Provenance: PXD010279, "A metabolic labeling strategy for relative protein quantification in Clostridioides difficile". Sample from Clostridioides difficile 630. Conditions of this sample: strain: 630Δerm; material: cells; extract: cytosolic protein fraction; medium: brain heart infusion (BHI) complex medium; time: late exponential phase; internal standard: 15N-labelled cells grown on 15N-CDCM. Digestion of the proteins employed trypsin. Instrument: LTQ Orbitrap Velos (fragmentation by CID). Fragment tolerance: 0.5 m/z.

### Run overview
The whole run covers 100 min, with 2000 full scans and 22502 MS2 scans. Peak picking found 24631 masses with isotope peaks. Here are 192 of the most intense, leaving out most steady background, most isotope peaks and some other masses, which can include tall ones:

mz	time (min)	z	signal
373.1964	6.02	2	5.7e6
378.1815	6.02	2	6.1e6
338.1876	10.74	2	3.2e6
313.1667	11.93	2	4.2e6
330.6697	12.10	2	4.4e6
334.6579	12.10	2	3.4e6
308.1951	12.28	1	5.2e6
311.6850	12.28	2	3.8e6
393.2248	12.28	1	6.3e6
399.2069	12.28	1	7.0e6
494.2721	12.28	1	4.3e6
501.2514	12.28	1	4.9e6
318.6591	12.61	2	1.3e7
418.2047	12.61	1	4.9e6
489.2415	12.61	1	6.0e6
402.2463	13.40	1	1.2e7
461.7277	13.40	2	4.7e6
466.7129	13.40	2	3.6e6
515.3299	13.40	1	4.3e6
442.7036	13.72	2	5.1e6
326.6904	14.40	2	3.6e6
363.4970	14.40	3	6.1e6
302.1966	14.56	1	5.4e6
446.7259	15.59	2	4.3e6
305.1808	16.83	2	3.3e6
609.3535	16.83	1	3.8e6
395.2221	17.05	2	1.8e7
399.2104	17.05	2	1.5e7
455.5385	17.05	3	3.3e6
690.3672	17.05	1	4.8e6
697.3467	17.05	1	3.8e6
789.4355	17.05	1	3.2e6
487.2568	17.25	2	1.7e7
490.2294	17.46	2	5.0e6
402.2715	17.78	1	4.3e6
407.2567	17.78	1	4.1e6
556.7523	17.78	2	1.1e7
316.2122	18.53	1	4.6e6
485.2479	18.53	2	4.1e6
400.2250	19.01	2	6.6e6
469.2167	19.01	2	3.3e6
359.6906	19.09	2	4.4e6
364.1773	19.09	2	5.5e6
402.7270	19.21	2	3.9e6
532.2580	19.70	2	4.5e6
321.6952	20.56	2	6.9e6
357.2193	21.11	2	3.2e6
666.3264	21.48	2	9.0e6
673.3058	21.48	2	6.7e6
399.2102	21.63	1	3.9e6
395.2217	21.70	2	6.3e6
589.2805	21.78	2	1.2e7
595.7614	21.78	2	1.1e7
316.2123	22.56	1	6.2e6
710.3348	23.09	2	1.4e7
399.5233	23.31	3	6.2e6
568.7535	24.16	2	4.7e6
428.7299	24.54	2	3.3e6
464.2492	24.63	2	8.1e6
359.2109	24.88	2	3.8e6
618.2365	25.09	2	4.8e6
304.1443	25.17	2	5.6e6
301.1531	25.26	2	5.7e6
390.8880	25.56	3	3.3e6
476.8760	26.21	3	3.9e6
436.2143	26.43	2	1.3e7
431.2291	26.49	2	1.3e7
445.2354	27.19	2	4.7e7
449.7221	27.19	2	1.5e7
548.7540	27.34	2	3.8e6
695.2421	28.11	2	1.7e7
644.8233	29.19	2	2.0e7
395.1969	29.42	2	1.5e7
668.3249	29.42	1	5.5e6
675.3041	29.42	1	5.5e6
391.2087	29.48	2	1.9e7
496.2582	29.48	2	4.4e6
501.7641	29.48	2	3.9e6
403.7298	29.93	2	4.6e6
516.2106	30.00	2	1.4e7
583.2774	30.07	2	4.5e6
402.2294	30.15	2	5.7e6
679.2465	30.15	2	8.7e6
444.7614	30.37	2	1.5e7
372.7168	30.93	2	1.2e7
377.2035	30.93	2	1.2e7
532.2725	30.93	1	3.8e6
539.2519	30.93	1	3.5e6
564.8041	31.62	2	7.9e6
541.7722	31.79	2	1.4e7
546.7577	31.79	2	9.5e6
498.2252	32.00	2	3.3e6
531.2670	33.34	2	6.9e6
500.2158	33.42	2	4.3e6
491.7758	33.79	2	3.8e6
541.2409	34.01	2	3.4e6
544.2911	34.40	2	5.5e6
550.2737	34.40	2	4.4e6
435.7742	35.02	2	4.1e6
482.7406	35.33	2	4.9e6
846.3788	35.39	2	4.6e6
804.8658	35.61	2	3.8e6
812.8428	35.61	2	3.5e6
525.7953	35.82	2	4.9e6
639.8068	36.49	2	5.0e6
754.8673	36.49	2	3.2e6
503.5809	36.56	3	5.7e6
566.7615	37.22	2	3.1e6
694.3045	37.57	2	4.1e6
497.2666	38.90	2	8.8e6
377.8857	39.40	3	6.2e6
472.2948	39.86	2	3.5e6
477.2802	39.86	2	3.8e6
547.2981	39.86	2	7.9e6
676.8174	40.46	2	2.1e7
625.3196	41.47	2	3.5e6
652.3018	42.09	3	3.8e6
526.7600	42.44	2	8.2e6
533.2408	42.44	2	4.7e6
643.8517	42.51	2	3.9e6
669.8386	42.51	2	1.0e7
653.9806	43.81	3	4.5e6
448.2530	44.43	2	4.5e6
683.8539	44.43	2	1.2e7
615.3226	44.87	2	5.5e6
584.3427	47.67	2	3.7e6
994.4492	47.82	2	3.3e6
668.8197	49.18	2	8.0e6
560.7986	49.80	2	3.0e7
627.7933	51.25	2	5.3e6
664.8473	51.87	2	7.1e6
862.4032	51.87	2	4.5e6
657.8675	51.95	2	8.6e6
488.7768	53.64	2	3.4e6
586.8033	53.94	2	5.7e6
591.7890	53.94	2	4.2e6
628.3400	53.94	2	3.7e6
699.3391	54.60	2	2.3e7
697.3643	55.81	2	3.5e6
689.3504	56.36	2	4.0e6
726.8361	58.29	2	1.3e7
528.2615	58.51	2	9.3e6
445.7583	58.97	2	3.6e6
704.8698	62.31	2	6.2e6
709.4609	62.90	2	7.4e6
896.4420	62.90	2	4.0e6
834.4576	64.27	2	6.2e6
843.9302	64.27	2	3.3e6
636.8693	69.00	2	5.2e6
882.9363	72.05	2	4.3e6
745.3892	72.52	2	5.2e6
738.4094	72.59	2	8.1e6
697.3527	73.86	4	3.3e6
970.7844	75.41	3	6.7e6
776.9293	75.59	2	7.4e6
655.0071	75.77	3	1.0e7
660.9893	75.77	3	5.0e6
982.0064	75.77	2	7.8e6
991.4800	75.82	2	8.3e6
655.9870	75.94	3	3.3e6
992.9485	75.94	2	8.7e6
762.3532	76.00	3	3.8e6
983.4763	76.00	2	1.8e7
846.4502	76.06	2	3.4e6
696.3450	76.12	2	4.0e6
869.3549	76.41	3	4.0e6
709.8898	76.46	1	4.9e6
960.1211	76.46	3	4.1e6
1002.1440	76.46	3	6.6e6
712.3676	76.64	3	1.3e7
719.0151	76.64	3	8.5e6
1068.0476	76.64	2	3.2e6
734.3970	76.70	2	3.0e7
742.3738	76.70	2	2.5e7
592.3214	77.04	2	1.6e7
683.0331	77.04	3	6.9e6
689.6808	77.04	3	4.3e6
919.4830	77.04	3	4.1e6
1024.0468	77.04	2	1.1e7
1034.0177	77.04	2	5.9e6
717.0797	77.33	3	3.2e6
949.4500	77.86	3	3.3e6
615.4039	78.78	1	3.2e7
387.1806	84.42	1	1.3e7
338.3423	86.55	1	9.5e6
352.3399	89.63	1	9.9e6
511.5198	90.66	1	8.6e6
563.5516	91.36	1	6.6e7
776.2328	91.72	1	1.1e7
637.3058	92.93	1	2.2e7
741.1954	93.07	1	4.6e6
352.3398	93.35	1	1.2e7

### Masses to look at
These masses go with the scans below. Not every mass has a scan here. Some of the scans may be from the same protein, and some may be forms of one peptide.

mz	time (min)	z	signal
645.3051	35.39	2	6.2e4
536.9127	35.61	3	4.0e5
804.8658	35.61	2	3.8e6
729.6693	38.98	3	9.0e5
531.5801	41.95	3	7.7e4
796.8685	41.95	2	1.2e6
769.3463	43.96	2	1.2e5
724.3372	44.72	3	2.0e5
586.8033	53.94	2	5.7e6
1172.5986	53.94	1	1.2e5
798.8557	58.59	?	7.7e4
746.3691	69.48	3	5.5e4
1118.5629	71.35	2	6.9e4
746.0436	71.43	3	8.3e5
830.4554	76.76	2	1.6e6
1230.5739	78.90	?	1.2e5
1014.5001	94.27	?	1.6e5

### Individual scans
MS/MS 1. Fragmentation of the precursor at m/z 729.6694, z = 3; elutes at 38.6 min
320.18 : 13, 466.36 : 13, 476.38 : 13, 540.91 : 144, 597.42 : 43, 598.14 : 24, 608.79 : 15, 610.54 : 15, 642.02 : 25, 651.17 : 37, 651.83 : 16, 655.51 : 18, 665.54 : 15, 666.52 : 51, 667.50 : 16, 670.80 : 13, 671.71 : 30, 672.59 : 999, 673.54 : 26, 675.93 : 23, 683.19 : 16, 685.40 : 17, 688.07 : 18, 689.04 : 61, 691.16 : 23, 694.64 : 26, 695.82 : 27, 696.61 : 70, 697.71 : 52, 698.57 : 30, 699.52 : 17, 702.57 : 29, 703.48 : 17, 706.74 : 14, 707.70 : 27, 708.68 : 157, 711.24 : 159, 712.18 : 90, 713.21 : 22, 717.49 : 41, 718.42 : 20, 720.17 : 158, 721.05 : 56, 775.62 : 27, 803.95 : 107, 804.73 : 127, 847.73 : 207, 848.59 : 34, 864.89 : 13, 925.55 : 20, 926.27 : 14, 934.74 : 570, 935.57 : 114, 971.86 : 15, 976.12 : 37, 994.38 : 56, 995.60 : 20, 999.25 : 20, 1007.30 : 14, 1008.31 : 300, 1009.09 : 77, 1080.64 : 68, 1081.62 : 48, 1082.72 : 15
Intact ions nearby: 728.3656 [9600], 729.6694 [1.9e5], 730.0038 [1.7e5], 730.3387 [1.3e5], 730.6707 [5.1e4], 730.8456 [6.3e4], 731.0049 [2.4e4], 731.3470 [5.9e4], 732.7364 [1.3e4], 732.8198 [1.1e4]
Fragment assignments:
y9 1080.64
y9^2+ 540.91
y13^2+ 711.24
y14^2+ 775.62
y15^2+ 803.95
y16^2+ 847.73
y17^2+ 934.74
y18^2+ 1008.31
y18^3+ 672.59
b10 994.38
y9 isotope 1081.62
Best hit: TAM(ox)C(pam)SGEGGILPEEKEASYK - probable

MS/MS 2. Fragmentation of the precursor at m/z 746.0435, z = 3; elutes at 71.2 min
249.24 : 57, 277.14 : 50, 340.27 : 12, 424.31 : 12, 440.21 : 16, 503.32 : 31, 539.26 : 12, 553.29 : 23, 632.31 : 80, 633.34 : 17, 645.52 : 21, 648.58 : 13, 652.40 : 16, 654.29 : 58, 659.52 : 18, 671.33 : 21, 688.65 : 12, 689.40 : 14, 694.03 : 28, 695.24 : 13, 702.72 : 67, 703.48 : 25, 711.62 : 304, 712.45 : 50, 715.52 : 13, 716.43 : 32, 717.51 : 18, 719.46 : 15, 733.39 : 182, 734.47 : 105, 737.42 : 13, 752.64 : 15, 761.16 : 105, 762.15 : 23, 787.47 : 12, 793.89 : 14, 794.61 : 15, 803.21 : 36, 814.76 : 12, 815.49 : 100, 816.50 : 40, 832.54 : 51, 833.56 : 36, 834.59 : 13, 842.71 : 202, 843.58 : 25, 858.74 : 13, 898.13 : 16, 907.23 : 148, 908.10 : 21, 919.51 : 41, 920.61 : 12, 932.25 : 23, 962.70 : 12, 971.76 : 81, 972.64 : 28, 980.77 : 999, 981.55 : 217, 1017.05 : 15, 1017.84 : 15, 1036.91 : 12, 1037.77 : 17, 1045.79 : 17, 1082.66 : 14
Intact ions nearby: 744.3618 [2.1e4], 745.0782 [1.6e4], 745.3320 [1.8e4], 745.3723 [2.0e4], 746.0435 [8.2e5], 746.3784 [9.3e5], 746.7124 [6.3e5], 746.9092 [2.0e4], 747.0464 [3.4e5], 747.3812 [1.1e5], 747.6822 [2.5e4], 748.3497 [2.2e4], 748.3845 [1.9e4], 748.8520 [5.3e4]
Fragment assignments:
y4 503.32
y5 632.31
y6 733.39
y7 832.54
y8 919.51
y12^2+ 711.62
y13^2+ 761.16
y14^2+ 842.71
y15^2+ 907.23
y16^2+ 980.77
b2 277.14
b4 553.29
b13^2+ 803.21
b15^2+ 932.25
y16-H2O^2+ 971.76
b11-H2O^2+ 694.03
a2 249.24
b6 or y7-NH3 815.49
y5 isotope 633.34
y6 isotope 734.47
y8 isotope 920.61
Best hit: YIFEYVPNKYSVTEENLK - secure

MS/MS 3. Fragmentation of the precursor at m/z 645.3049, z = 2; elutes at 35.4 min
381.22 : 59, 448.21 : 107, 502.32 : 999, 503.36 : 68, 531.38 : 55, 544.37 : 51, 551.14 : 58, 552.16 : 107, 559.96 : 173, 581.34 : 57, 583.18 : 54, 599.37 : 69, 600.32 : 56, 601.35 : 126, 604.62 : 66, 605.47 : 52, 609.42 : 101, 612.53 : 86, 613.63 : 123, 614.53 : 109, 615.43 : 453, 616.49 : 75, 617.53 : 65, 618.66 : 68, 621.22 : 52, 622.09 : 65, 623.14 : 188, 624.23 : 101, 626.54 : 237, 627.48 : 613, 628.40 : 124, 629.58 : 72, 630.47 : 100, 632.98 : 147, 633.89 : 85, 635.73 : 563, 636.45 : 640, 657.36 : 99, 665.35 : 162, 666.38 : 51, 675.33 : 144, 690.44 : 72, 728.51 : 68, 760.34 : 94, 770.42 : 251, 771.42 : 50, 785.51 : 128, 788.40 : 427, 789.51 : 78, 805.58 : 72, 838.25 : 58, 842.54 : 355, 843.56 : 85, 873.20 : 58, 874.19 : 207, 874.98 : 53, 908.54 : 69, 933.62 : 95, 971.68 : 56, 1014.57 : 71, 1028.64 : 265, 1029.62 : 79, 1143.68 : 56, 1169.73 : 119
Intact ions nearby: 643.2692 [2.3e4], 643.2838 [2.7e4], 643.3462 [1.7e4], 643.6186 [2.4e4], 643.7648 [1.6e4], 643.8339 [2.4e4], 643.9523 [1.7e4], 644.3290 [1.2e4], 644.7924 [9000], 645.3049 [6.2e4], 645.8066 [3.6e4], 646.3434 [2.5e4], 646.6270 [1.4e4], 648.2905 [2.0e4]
Fragment assignments:
y4 502.32
y5 615.43
y6 728.51
y7 785.51
y8 842.54
y9 971.68
y10 1028.64
b4 448.21
b7 675.33
b8 788.40
b10 1014.57
b11 1143.68
b6-H2O 544.37
b7-H2O 657.36
b8-H2O 770.42
p-H2O^2+ 636.45
y4 isotope 503.36
y5 isotope 616.49
b8-H2O isotope 771.42
b8 isotope 789.51
y8 isotope 843.56
y10 isotope 1029.62
Best hit: C(pam)SGEGGILPEEK - secure

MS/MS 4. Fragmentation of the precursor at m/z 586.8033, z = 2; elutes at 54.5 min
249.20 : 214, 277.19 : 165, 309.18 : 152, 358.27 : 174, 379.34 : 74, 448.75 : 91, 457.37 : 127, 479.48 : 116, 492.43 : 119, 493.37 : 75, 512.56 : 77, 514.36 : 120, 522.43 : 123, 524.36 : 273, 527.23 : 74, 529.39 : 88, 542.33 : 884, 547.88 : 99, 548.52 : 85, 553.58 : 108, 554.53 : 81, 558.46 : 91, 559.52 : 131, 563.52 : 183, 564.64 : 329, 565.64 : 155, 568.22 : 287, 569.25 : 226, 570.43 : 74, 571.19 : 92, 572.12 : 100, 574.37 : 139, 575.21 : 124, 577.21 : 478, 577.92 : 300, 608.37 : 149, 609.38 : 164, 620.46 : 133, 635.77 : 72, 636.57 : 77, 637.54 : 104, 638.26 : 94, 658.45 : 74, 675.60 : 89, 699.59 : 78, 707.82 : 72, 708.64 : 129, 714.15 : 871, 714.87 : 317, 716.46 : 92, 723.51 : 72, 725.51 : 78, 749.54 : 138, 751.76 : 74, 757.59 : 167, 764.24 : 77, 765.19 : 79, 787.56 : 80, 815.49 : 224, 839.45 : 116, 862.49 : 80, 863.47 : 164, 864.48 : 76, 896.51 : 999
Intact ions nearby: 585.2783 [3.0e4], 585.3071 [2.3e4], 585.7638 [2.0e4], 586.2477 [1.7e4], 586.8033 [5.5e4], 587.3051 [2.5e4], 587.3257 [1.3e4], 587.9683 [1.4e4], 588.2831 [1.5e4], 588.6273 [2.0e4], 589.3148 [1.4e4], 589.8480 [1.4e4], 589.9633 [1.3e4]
Fragment assignments:
y3 358.27
y4 457.37
y5 620.46
y6 749.54
y7 896.51
y7^2+ 448.75
b2 277.19
b5 716.46
b6 815.49
a2 249.20
a6 787.56
p-H2O^2+ 577.92
Best hit: YIFEYVPNK - secure

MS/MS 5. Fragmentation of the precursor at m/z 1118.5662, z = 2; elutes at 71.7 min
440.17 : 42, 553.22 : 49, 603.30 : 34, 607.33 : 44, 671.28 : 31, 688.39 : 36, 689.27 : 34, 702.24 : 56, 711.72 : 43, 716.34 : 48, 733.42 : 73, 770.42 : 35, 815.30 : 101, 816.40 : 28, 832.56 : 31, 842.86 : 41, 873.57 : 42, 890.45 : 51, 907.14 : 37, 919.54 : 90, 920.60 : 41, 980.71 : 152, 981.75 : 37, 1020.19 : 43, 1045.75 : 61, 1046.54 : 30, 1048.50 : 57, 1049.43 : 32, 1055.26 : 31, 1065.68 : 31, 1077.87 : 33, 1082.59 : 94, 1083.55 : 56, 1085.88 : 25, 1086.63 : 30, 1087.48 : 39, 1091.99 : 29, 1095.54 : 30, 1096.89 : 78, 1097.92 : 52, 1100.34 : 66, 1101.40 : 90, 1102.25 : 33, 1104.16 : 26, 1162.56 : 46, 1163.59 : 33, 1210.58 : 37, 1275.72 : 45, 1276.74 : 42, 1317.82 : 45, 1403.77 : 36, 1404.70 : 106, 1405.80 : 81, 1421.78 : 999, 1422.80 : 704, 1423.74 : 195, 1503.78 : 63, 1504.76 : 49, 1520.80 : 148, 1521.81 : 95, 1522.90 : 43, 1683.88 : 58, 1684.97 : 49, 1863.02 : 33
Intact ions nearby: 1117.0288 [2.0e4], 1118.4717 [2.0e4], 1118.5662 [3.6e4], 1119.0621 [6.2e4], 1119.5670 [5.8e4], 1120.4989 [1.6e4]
The same neutral mass as scan 2, in a different charge state. Shared peaks include scan 2's b4, y6, y7, y8, y15^2+ and y16^2+.
Fragment assignments:
y6 733.42
y7 832.56
y8 919.54
y9 1082.59
y10 1210.58
y12 1421.78
y13 1520.80
y14 1683.88
y15^2+ 907.14
y16^2+ 980.71
b4 553.22
b6 815.30
b10 1317.82
b11 1404.70
b15 1863.02
y12-H2O 1403.77
a5 688.39
b6 isotope 816.40
y8 isotope 920.60
y9 isotope 1083.55
b11 isotope 1405.80
y12 isotope 1422.80
y13 isotope 1521.81
y14 isotope 1684.97
Best hit: YIFEYVPNKYSVTEENLK - secure

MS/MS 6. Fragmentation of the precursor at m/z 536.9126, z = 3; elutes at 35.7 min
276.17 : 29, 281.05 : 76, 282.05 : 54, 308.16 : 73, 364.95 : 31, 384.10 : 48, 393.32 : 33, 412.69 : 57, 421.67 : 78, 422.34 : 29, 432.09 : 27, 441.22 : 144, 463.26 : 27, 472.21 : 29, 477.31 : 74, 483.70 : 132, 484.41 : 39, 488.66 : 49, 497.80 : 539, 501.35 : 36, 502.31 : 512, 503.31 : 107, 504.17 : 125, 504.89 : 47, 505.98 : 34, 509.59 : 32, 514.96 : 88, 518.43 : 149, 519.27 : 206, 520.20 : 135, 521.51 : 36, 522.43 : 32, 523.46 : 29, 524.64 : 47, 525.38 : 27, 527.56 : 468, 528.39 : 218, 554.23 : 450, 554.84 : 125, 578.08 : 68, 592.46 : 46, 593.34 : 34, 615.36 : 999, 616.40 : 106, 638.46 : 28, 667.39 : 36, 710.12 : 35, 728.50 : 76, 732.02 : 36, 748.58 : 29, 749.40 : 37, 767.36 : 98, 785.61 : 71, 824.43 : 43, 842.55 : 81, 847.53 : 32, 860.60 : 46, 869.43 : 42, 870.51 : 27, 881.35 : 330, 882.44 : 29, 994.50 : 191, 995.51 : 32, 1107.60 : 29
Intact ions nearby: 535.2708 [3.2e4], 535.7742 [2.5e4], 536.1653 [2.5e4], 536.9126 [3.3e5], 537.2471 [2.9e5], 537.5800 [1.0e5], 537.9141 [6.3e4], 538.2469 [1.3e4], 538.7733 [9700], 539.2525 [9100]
Relative to scan 1, this peptide measures about 578.27 Da lighter. Recurring here: scan 1's b10. Moved by the same mass, divided by the ion's charge: scan 1's y9 to 502.31 (y4 here), y15^2+ to 514.96 (y10^2+ here).
Fragment assignments:
y2 276.17
y4 502.31
y5 615.36
y6 728.50
y7 785.61
y7^2+ 393.32
y8 842.55
y10^2+ 514.96
b7 767.36
b8 824.43
b9 881.35
b9^2+ 441.22
b10 994.50
b10^2+ 497.80
b11 1107.60
b11^2+ 554.23
b13^2+ 667.39
b14^2+ 732.02
y4-H2O 484.41
y4 isotope 503.31
y5 isotope 616.40
b9 isotope 882.44
b10 isotope 995.51
Best hit: TAM(ox)C(pam)SGEGGILPEEK - secure

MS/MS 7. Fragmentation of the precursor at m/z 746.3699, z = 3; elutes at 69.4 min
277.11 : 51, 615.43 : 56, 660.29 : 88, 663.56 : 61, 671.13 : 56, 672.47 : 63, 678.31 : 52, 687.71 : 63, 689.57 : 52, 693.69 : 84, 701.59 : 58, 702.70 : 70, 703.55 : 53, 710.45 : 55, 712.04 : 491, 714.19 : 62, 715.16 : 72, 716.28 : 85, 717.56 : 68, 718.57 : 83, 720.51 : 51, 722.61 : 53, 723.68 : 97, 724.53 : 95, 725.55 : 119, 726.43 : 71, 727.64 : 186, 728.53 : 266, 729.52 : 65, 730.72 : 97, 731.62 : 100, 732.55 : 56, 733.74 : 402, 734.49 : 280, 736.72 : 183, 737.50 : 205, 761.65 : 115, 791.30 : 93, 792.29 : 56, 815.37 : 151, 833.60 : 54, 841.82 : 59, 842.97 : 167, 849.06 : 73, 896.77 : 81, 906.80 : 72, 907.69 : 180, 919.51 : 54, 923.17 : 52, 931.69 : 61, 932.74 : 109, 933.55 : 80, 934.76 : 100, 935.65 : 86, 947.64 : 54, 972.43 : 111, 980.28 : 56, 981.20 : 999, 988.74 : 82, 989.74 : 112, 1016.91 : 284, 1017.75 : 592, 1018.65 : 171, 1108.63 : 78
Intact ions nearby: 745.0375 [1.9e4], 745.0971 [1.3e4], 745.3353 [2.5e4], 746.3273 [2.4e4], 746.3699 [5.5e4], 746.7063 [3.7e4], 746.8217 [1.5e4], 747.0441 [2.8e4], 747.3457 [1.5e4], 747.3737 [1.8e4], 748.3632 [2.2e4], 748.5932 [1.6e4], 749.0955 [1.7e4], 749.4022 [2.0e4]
Compared with scan 2, this peptide measures about 0.98 Da heavier. The peaks in common include scan 2's b2, y12^2+, y13^2+, y14^2+, y15^2+ and y16^2+.
Fragment assignments:
y6 734.49
y7 833.60
y11^2+ 663.56
y12^2+ 712.04
y13^2+ 761.65
y14^2+ 842.97
y15^2+ 907.69
y16^2+ 981.20
b2 277.11
b5 716.28
b6 815.37
b16^2+ 989.74
Best hit: YIFEYVPNKYSVTEEN(deam)LK - uncertain or YIFEYVPN(deam)KYSVTEENLK - outside chance

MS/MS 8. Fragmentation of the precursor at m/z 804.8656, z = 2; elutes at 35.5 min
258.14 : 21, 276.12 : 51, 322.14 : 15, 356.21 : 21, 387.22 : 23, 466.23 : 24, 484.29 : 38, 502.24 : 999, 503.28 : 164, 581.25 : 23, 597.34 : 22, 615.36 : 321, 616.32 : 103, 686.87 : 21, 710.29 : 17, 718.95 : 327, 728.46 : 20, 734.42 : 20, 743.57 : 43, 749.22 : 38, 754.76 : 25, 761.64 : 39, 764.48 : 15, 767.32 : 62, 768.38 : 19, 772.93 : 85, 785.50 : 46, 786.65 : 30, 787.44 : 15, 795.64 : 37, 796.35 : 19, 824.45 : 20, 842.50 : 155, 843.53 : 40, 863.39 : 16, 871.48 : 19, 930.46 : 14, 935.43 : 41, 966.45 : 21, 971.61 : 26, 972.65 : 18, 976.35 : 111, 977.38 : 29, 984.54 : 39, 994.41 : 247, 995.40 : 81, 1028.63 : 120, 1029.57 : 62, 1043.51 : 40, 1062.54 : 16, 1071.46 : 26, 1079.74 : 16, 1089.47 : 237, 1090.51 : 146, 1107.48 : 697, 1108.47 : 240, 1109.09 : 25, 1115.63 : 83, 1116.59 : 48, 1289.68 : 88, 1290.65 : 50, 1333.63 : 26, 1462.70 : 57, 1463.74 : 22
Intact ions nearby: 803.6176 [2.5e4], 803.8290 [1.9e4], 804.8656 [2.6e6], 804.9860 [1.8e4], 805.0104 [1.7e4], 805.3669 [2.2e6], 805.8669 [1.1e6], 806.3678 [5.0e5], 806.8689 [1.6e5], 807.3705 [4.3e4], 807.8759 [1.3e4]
Same neutral mass as scan 6, at another charge and at about the same time. The peaks in common include scan 6's b10, b11, y2, y4, y5, y6, y7 and y8.
Fragment assignments:
y2 276.12
y4 502.24
y5 615.36
y6 728.46
y7 785.50
y8 842.50
y9 971.61
y10 1028.63
y11 1115.63
y12 1289.68
y13^2+ 718.95
b5 581.25
b7 767.32
b10 994.41
b11 1107.48
b13 1333.63
b14 1462.70
y2-H2O 258.14
y3-H2O 387.22
y4-H2O 484.29
y5-H2O 597.34
b7-H2O 749.22
b9-H2O 863.39
b10-H2O 976.35
b11-H2O 1089.47
a4 466.23
a10 966.45
y4 isotope 503.28
y5 isotope 616.32
y7 isotope 786.65
y8 isotope 843.53
y9 isotope 972.65
b10-H2O isotope 977.38
b10 isotope 995.40
y10 isotope 1029.57
b11-H2O isotope 1090.51
b11 isotope 1108.47
y11 isotope 1116.59
y12 isotope 1290.65
b14 isotope 1463.74
Best hit: TAM(ox)C(pam)SGEGGILPEEK - secure

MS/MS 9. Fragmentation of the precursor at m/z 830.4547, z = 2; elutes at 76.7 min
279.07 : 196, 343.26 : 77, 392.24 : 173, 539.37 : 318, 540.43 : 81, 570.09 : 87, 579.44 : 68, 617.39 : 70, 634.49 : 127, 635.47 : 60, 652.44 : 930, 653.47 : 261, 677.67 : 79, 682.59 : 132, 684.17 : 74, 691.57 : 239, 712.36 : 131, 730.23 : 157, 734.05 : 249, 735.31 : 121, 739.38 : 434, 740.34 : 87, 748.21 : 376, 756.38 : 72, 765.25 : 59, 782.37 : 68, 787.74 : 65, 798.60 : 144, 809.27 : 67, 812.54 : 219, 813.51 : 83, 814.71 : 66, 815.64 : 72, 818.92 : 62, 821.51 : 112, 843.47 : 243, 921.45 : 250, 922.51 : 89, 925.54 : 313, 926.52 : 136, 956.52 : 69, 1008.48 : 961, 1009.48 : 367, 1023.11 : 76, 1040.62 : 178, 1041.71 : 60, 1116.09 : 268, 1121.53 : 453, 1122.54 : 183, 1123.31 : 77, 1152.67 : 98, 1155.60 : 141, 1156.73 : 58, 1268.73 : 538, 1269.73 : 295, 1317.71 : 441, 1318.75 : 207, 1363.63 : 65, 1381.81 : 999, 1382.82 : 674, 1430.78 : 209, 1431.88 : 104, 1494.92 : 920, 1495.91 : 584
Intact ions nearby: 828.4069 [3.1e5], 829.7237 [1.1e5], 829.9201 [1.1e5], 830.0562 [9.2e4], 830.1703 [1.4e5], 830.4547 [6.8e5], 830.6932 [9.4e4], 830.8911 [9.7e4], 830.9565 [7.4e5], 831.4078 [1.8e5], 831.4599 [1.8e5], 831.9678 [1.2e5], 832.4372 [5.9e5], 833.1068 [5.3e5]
Fragment assignments:
y2 279.07
y3 392.24
y6 735.31
y7 921.45
y8 1008.48
y9 1121.53
y11 1317.71
y12 1430.78
b3 343.26
b5 539.37
b6 652.44
b7 739.38
b8 925.54
b9 1040.62
b10 1155.60
b11 1268.73
b12 1381.81
b12^2+ 691.57
b13 1494.92
b13^2+ 748.21
b6-H2O 634.49
b12-H2O 1363.63
p-H2O^2+ 821.51
b5 isotope 540.43
b6 isotope 653.47
b7 isotope 740.34
y7 isotope 922.51
b8 isotope 926.52
y8 isotope 1009.48
b9 isotope 1041.71
y9 isotope 1122.54
b10 isotope 1156.73
b11 isotope 1269.73
y11 isotope 1318.75
b12 isotope 1382.82
y12 isotope 1431.88
b13 isotope 1495.91
Best hit: TKLPVISWDDILIM(ox) - secure

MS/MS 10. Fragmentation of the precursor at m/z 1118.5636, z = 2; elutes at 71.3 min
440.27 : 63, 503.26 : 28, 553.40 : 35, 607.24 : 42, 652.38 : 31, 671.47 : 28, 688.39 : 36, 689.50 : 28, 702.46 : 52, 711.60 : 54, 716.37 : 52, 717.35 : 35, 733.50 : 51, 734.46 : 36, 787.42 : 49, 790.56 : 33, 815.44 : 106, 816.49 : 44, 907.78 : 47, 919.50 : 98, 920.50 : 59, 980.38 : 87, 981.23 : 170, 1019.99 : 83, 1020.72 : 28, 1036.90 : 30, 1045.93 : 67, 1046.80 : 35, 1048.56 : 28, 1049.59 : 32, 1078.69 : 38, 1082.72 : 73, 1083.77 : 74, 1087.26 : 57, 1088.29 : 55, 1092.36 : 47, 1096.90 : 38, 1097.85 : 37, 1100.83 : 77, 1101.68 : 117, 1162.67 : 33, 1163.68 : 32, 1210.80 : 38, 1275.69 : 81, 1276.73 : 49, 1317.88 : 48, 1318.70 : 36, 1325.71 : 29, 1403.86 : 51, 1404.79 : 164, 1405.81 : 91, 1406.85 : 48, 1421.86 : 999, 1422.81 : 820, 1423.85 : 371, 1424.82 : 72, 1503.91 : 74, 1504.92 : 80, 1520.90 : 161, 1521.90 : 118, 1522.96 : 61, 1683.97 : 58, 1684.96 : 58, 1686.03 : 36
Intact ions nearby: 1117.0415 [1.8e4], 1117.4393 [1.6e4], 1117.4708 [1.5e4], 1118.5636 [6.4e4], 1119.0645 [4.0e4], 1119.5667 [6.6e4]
Same neutral mass as scan 2, in a different charge state and at about the same time. Shared peaks include scan 2's b4, y4, y6, y8 and y12^2+.
Fragment assignments:
y4 503.26
y6 733.50
y8 919.50
y9 1082.72
y10 1210.80
y12 1421.86
y12^2+ 711.60
y13 1520.90
y14 1683.97
b4 553.40
b6 815.44
b10 1317.88
b11 1404.79
y12-H2O 1403.86
a5 688.39
a6 787.42
b6 isotope 816.49
y8 isotope 920.50
b10 isotope 1318.70
b11 isotope 1405.81
y12 isotope 1422.81
y13 isotope 1521.90
y14 isotope 1684.96
Best hit: YIFEYVPNKYSVTEENLK - secure

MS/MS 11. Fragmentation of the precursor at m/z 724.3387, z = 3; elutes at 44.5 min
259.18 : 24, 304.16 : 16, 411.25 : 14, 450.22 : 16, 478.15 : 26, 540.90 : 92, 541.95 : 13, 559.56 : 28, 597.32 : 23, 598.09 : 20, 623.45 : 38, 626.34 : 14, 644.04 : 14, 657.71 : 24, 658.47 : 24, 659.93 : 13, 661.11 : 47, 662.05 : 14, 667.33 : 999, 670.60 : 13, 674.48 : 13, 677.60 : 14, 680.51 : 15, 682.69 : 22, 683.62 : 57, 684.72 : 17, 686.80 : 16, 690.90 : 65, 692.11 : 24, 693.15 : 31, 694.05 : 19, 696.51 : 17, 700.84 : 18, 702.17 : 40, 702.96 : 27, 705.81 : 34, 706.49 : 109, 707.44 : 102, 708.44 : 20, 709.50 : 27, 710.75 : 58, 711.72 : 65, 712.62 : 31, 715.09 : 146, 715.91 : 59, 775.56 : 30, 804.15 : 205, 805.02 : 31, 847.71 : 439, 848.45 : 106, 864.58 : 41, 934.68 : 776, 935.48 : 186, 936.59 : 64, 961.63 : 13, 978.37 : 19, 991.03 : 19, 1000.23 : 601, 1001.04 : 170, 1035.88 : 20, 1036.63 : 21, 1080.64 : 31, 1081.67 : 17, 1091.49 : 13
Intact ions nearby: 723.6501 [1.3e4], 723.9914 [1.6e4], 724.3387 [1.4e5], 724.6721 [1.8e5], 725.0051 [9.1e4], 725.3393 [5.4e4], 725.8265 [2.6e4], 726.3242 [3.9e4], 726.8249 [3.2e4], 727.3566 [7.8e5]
Against scan 1, the neutral mass is about 15.99 Da lighter. Shared peaks include that scan's y9, y9^2+, y14^2+, y15^2+, y16^2+ and y17^2+. Moved by the same mass, divided by the ion's charge: scan 1's y18^2+ to 1000.23, y18^3+ to 667.33.
Fragment assignments:
y9 1080.64
y9^2+ 540.90
y12^2+ 682.69
y14^2+ 775.56
y15^2+ 804.15
y16^2+ 847.71
y17^2+ 934.68
y18^2+ 1000.23
y18^3+ 667.33
b4 478.15
b14-H2O^2+ 715.09
y9 isotope 1081.67
Best hit: TAMC(pam)SGEGGILPEEKEASYK - secure

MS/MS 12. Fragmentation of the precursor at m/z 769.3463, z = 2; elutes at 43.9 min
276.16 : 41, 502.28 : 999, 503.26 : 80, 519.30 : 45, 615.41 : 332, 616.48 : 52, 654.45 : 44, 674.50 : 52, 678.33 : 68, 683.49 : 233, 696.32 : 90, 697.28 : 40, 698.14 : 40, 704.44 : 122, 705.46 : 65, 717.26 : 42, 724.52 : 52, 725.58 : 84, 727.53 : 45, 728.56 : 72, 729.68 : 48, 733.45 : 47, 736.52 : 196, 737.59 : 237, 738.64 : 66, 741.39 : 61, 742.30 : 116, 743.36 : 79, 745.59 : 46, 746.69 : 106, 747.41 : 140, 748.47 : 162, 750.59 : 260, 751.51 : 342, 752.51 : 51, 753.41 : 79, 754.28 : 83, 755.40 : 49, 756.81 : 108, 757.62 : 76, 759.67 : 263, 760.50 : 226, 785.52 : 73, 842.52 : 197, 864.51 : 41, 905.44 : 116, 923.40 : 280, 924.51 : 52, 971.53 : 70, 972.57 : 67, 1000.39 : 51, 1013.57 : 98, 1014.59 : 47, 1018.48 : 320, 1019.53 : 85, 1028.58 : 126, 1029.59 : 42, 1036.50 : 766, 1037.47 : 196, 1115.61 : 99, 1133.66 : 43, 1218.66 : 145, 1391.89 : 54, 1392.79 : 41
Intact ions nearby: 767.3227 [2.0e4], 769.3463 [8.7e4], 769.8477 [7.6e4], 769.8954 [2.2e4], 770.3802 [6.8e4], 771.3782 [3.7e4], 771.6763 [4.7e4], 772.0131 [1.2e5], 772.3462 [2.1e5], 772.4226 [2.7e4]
Relative to scan 6, this peptide measures about 71.04 Da lighter. Shared peaks include that scan's y2, y4, y5, y6, y7 and y8. Shifted by that mass: that scan's b7 to 696.32, b8 to 753.41, b10 to 923.40, b11 to 1036.50.
Fragment assignments:
y2 276.16
y4 502.28
y5 615.41
y6 728.56
y7 785.52
y8 842.52
y9 971.53
y10 1028.58
y11 1115.61
y12 1218.66
y13^2+ 683.49
b7 696.32
b8 753.41
b10 923.40
b11 1036.50
b12 1133.66
b7-H2O 678.33
b10-H2O 905.44
b11-H2O 1018.48
y4 isotope 503.26
y5 isotope 616.48
b7 isotope 697.28
b10 isotope 924.51
b11-H2O isotope 1019.53
y10 isotope 1029.59
b11 isotope 1037.47
Best hit: TAM(ox)CSGEGGILPEEK - secure

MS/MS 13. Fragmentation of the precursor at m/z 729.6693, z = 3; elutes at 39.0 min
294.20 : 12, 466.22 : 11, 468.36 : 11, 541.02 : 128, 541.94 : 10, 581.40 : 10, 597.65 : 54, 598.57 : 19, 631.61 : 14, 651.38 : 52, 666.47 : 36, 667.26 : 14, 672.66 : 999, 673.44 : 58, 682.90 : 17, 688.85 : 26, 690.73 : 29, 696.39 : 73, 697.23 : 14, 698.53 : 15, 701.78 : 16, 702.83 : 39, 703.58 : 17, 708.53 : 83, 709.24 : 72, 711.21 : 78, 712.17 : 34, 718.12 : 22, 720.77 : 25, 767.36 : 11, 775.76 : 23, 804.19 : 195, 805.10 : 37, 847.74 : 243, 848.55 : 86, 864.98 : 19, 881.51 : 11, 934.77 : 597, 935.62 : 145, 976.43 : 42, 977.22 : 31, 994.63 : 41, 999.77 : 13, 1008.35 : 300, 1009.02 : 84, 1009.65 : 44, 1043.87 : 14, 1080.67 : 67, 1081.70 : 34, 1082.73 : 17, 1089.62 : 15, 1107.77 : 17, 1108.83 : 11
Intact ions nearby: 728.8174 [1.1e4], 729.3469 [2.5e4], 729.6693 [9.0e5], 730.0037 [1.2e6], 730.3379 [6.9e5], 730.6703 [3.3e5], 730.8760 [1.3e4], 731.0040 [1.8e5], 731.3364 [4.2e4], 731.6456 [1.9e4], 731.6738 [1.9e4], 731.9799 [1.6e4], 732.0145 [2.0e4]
Same precursor as scan 1 and at about the same time. Recurring here: scan 1's y9^2+, y13^2+, y14^2+, y15^2+, y16^2+, y17^2+, y18^2+ and y18^3+.
Fragment assignments:
y9 1080.67
y9^2+ 541.02
y13^2+ 711.21
y14^2+ 775.76
y15^2+ 804.19
y16^2+ 847.74
y17^2+ 934.77
y18^2+ 1008.35
y18^3+ 672.66
y19^3+ 696.39
b10 994.63
y6-NH3 708.53
y9 isotope 1081.70
Best hit: TAM(ox)C(pam)SGEGGILPEEKEASYK - secure

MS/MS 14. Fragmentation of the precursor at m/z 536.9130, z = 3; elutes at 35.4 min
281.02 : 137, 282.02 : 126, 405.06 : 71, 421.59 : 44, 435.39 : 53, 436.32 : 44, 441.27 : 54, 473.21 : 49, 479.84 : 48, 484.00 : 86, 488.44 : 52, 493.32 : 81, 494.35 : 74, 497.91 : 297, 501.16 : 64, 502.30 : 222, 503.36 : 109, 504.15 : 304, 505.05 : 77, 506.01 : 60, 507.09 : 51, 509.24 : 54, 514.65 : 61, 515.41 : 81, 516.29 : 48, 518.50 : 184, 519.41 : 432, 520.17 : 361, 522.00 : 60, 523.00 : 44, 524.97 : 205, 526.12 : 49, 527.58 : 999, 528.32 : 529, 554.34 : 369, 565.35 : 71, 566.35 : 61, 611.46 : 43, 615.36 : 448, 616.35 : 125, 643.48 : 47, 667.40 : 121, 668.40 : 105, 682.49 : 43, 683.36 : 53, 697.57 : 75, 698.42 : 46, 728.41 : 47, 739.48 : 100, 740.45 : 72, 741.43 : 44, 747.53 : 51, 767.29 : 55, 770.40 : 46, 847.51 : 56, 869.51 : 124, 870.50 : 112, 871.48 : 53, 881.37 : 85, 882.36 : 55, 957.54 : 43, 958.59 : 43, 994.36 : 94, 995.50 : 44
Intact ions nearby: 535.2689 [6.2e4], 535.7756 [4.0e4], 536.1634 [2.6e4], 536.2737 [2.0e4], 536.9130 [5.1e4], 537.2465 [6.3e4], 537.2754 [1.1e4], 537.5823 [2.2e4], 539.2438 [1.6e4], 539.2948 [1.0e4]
The same neutral mass as scan 8, at another charge and at about the same time. Recurring here: that scan's b7, b10, y4, y5 and y6.
Fragment assignments:
y4 502.30
y5 615.36
y6 728.41
b7 767.29
b9 881.37
b10 994.36
b10^2+ 497.91
b11^2+ 554.34
b13^2+ 667.40
y5 isotope 616.35
b9 isotope 882.36
b10 isotope 995.50
Best hit: TAM(ox)C(pam)SGEGGILPEEK - probable

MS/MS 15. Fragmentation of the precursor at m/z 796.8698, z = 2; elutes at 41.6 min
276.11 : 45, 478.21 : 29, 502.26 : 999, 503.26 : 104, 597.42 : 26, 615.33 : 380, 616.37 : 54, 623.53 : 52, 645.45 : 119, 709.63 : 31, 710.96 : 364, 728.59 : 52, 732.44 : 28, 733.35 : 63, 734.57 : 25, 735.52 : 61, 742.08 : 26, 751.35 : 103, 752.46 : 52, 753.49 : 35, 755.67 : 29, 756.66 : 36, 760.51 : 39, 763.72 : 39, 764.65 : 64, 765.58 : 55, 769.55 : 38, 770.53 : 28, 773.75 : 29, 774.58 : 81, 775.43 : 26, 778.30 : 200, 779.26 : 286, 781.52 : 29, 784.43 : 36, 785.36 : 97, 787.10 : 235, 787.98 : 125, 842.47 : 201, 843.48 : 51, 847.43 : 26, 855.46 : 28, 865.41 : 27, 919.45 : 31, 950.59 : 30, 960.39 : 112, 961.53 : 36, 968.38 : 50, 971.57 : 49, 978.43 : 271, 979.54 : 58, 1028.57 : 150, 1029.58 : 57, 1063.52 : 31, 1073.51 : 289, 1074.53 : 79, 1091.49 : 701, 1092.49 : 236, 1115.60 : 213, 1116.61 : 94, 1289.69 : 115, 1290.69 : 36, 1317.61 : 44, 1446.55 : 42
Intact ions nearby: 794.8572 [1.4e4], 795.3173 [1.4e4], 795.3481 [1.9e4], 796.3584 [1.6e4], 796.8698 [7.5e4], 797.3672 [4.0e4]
Against scan 6, this peptide measures about 15.99 Da lighter. Shared peaks include that scan's y4, y5, y7 and y8. Shifted by that mass: that scan's b7 to 751.35, b9 to 865.41, b10 to 978.43, b11 to 1091.49.
Fragment assignments:
y4 502.26
y5 615.33
y7 785.36
y8 842.47
y9 971.57
y10 1028.57
y11 1115.60
y12 1289.69
y12^2+ 645.45
y13^2+ 710.96
b4 478.21
b7 751.35
b9 865.41
b10 978.43
b11 1091.49
b13 1317.61
b14 1446.55
y5-H2O 597.42
b7-H2O 733.35
b9-H2O 847.43
b10-H2O 960.39
b11-H2O 1073.51
a11 1063.52
y4 isotope 503.26
y5 isotope 616.37
b7 isotope 752.46
y8 isotope 843.48
b10-H2O isotope 961.53
b10 isotope 979.54
y10 isotope 1029.58
b11-H2O isotope 1074.53
b11 isotope 1092.49
y11 isotope 1116.61
y12 isotope 1290.69
Best hit: TAMC(pam)SGEGGILPEEK - secure

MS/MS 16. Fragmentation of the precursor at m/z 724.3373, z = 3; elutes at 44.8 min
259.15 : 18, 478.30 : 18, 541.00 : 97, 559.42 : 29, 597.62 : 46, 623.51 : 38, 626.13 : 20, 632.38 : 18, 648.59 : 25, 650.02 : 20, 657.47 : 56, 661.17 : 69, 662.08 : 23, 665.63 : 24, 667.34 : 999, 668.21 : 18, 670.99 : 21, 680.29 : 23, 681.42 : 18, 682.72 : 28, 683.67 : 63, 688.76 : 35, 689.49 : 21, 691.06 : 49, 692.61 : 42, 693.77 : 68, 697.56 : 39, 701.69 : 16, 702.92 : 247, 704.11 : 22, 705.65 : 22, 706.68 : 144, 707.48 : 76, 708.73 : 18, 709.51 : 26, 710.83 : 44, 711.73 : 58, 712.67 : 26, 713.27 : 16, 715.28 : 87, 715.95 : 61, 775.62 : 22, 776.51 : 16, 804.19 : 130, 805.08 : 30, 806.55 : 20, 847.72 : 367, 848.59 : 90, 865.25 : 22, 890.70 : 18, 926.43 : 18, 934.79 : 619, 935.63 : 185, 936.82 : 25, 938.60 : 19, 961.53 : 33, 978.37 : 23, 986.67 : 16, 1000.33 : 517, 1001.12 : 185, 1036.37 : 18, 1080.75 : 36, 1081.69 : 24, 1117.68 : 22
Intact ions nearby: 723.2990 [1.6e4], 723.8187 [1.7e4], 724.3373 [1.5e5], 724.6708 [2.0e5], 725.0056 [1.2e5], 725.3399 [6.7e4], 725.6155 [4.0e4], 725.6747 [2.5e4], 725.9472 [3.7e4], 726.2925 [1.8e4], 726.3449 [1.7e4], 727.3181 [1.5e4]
The same precursor as scan 11 and at about the same time. Recurring here: that scan's y9^2+, y14^2+, y15^2+, y16^2+, y17^2+, y18^2+ and y18^3+.
Fragment assignments:
y9^2+ 541.00
y13^2+ 710.83
y14^2+ 775.62
y15^2+ 804.19
y16^2+ 847.72
y17^2+ 934.79
y18^2+ 1000.33
y18^3+ 667.34
b9 865.25
b10 978.37
b14-H2O^2+ or b14-NH3^2+ 715.28
Best hit: TAMC(pam)SGEGGILPEEKEASYK - secure

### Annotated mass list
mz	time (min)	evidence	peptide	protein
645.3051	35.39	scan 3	C(pam)SGEGGILPEEK	Oxidative stress glutamate synthase (Q18A21)
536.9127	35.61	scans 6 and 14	TAM(ox)C(pam)SGEGGILPEEK	Oxidative stress glutamate synthase (Q18A21)
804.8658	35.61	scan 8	TAM(ox)C(pam)SGEGGILPEEK	Oxidative stress glutamate synthase (Q18A21)
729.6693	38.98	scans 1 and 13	TAM(ox)C(pam)SGEGGILPEEKEASYK	Oxidative stress glutamate synthase (Q18A21)
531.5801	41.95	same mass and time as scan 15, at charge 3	TAMC(pam)SGEGGILPEEK	Oxidative stress glutamate synthase (Q18A21)
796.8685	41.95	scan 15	TAMC(pam)SGEGGILPEEK	Oxidative stress glutamate synthase (Q18A21)
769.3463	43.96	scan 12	TAM(ox)CSGEGGILPEEK	Oxidative stress glutamate synthase (Q18A21)
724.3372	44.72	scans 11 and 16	TAMC(pam)SGEGGILPEEKEASYK	Oxidative stress glutamate synthase (Q18A21)
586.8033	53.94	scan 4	YIFEYVPNK	Oxidative stress glutamate synthase (Q18A21)
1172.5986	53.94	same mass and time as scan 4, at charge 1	YIFEYVPNK	Oxidative stress glutamate synthase (Q18A21)
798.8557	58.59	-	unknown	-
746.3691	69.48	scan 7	YIFEYVPNKYSVTEEN(deam)LK (site uncertain)	Oxidative stress glutamate synthase (Q18A21)
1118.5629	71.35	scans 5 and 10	YIFEYVPNKYSVTEENLK	Oxidative stress glutamate synthase (Q18A21)
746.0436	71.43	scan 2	YIFEYVPNKYSVTEENLK	Oxidative stress glutamate synthase (Q18A21)
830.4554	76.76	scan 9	TKLPVISWDDILIM(ox)	Oxidative stress glutamate synthase (Q18A21)
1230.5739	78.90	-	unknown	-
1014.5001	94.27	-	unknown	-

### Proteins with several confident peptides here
- Scans 1, 2, 3, 4, 5, 6, 7, 8, 9, 10, 11, 12, 13, 14, 15 and 16: 6 peptides of Oxidative stress glutamate synthase (CD630_08280, Q18A21). These scans cover residues 110-123 and 185-222 of its 480 residues.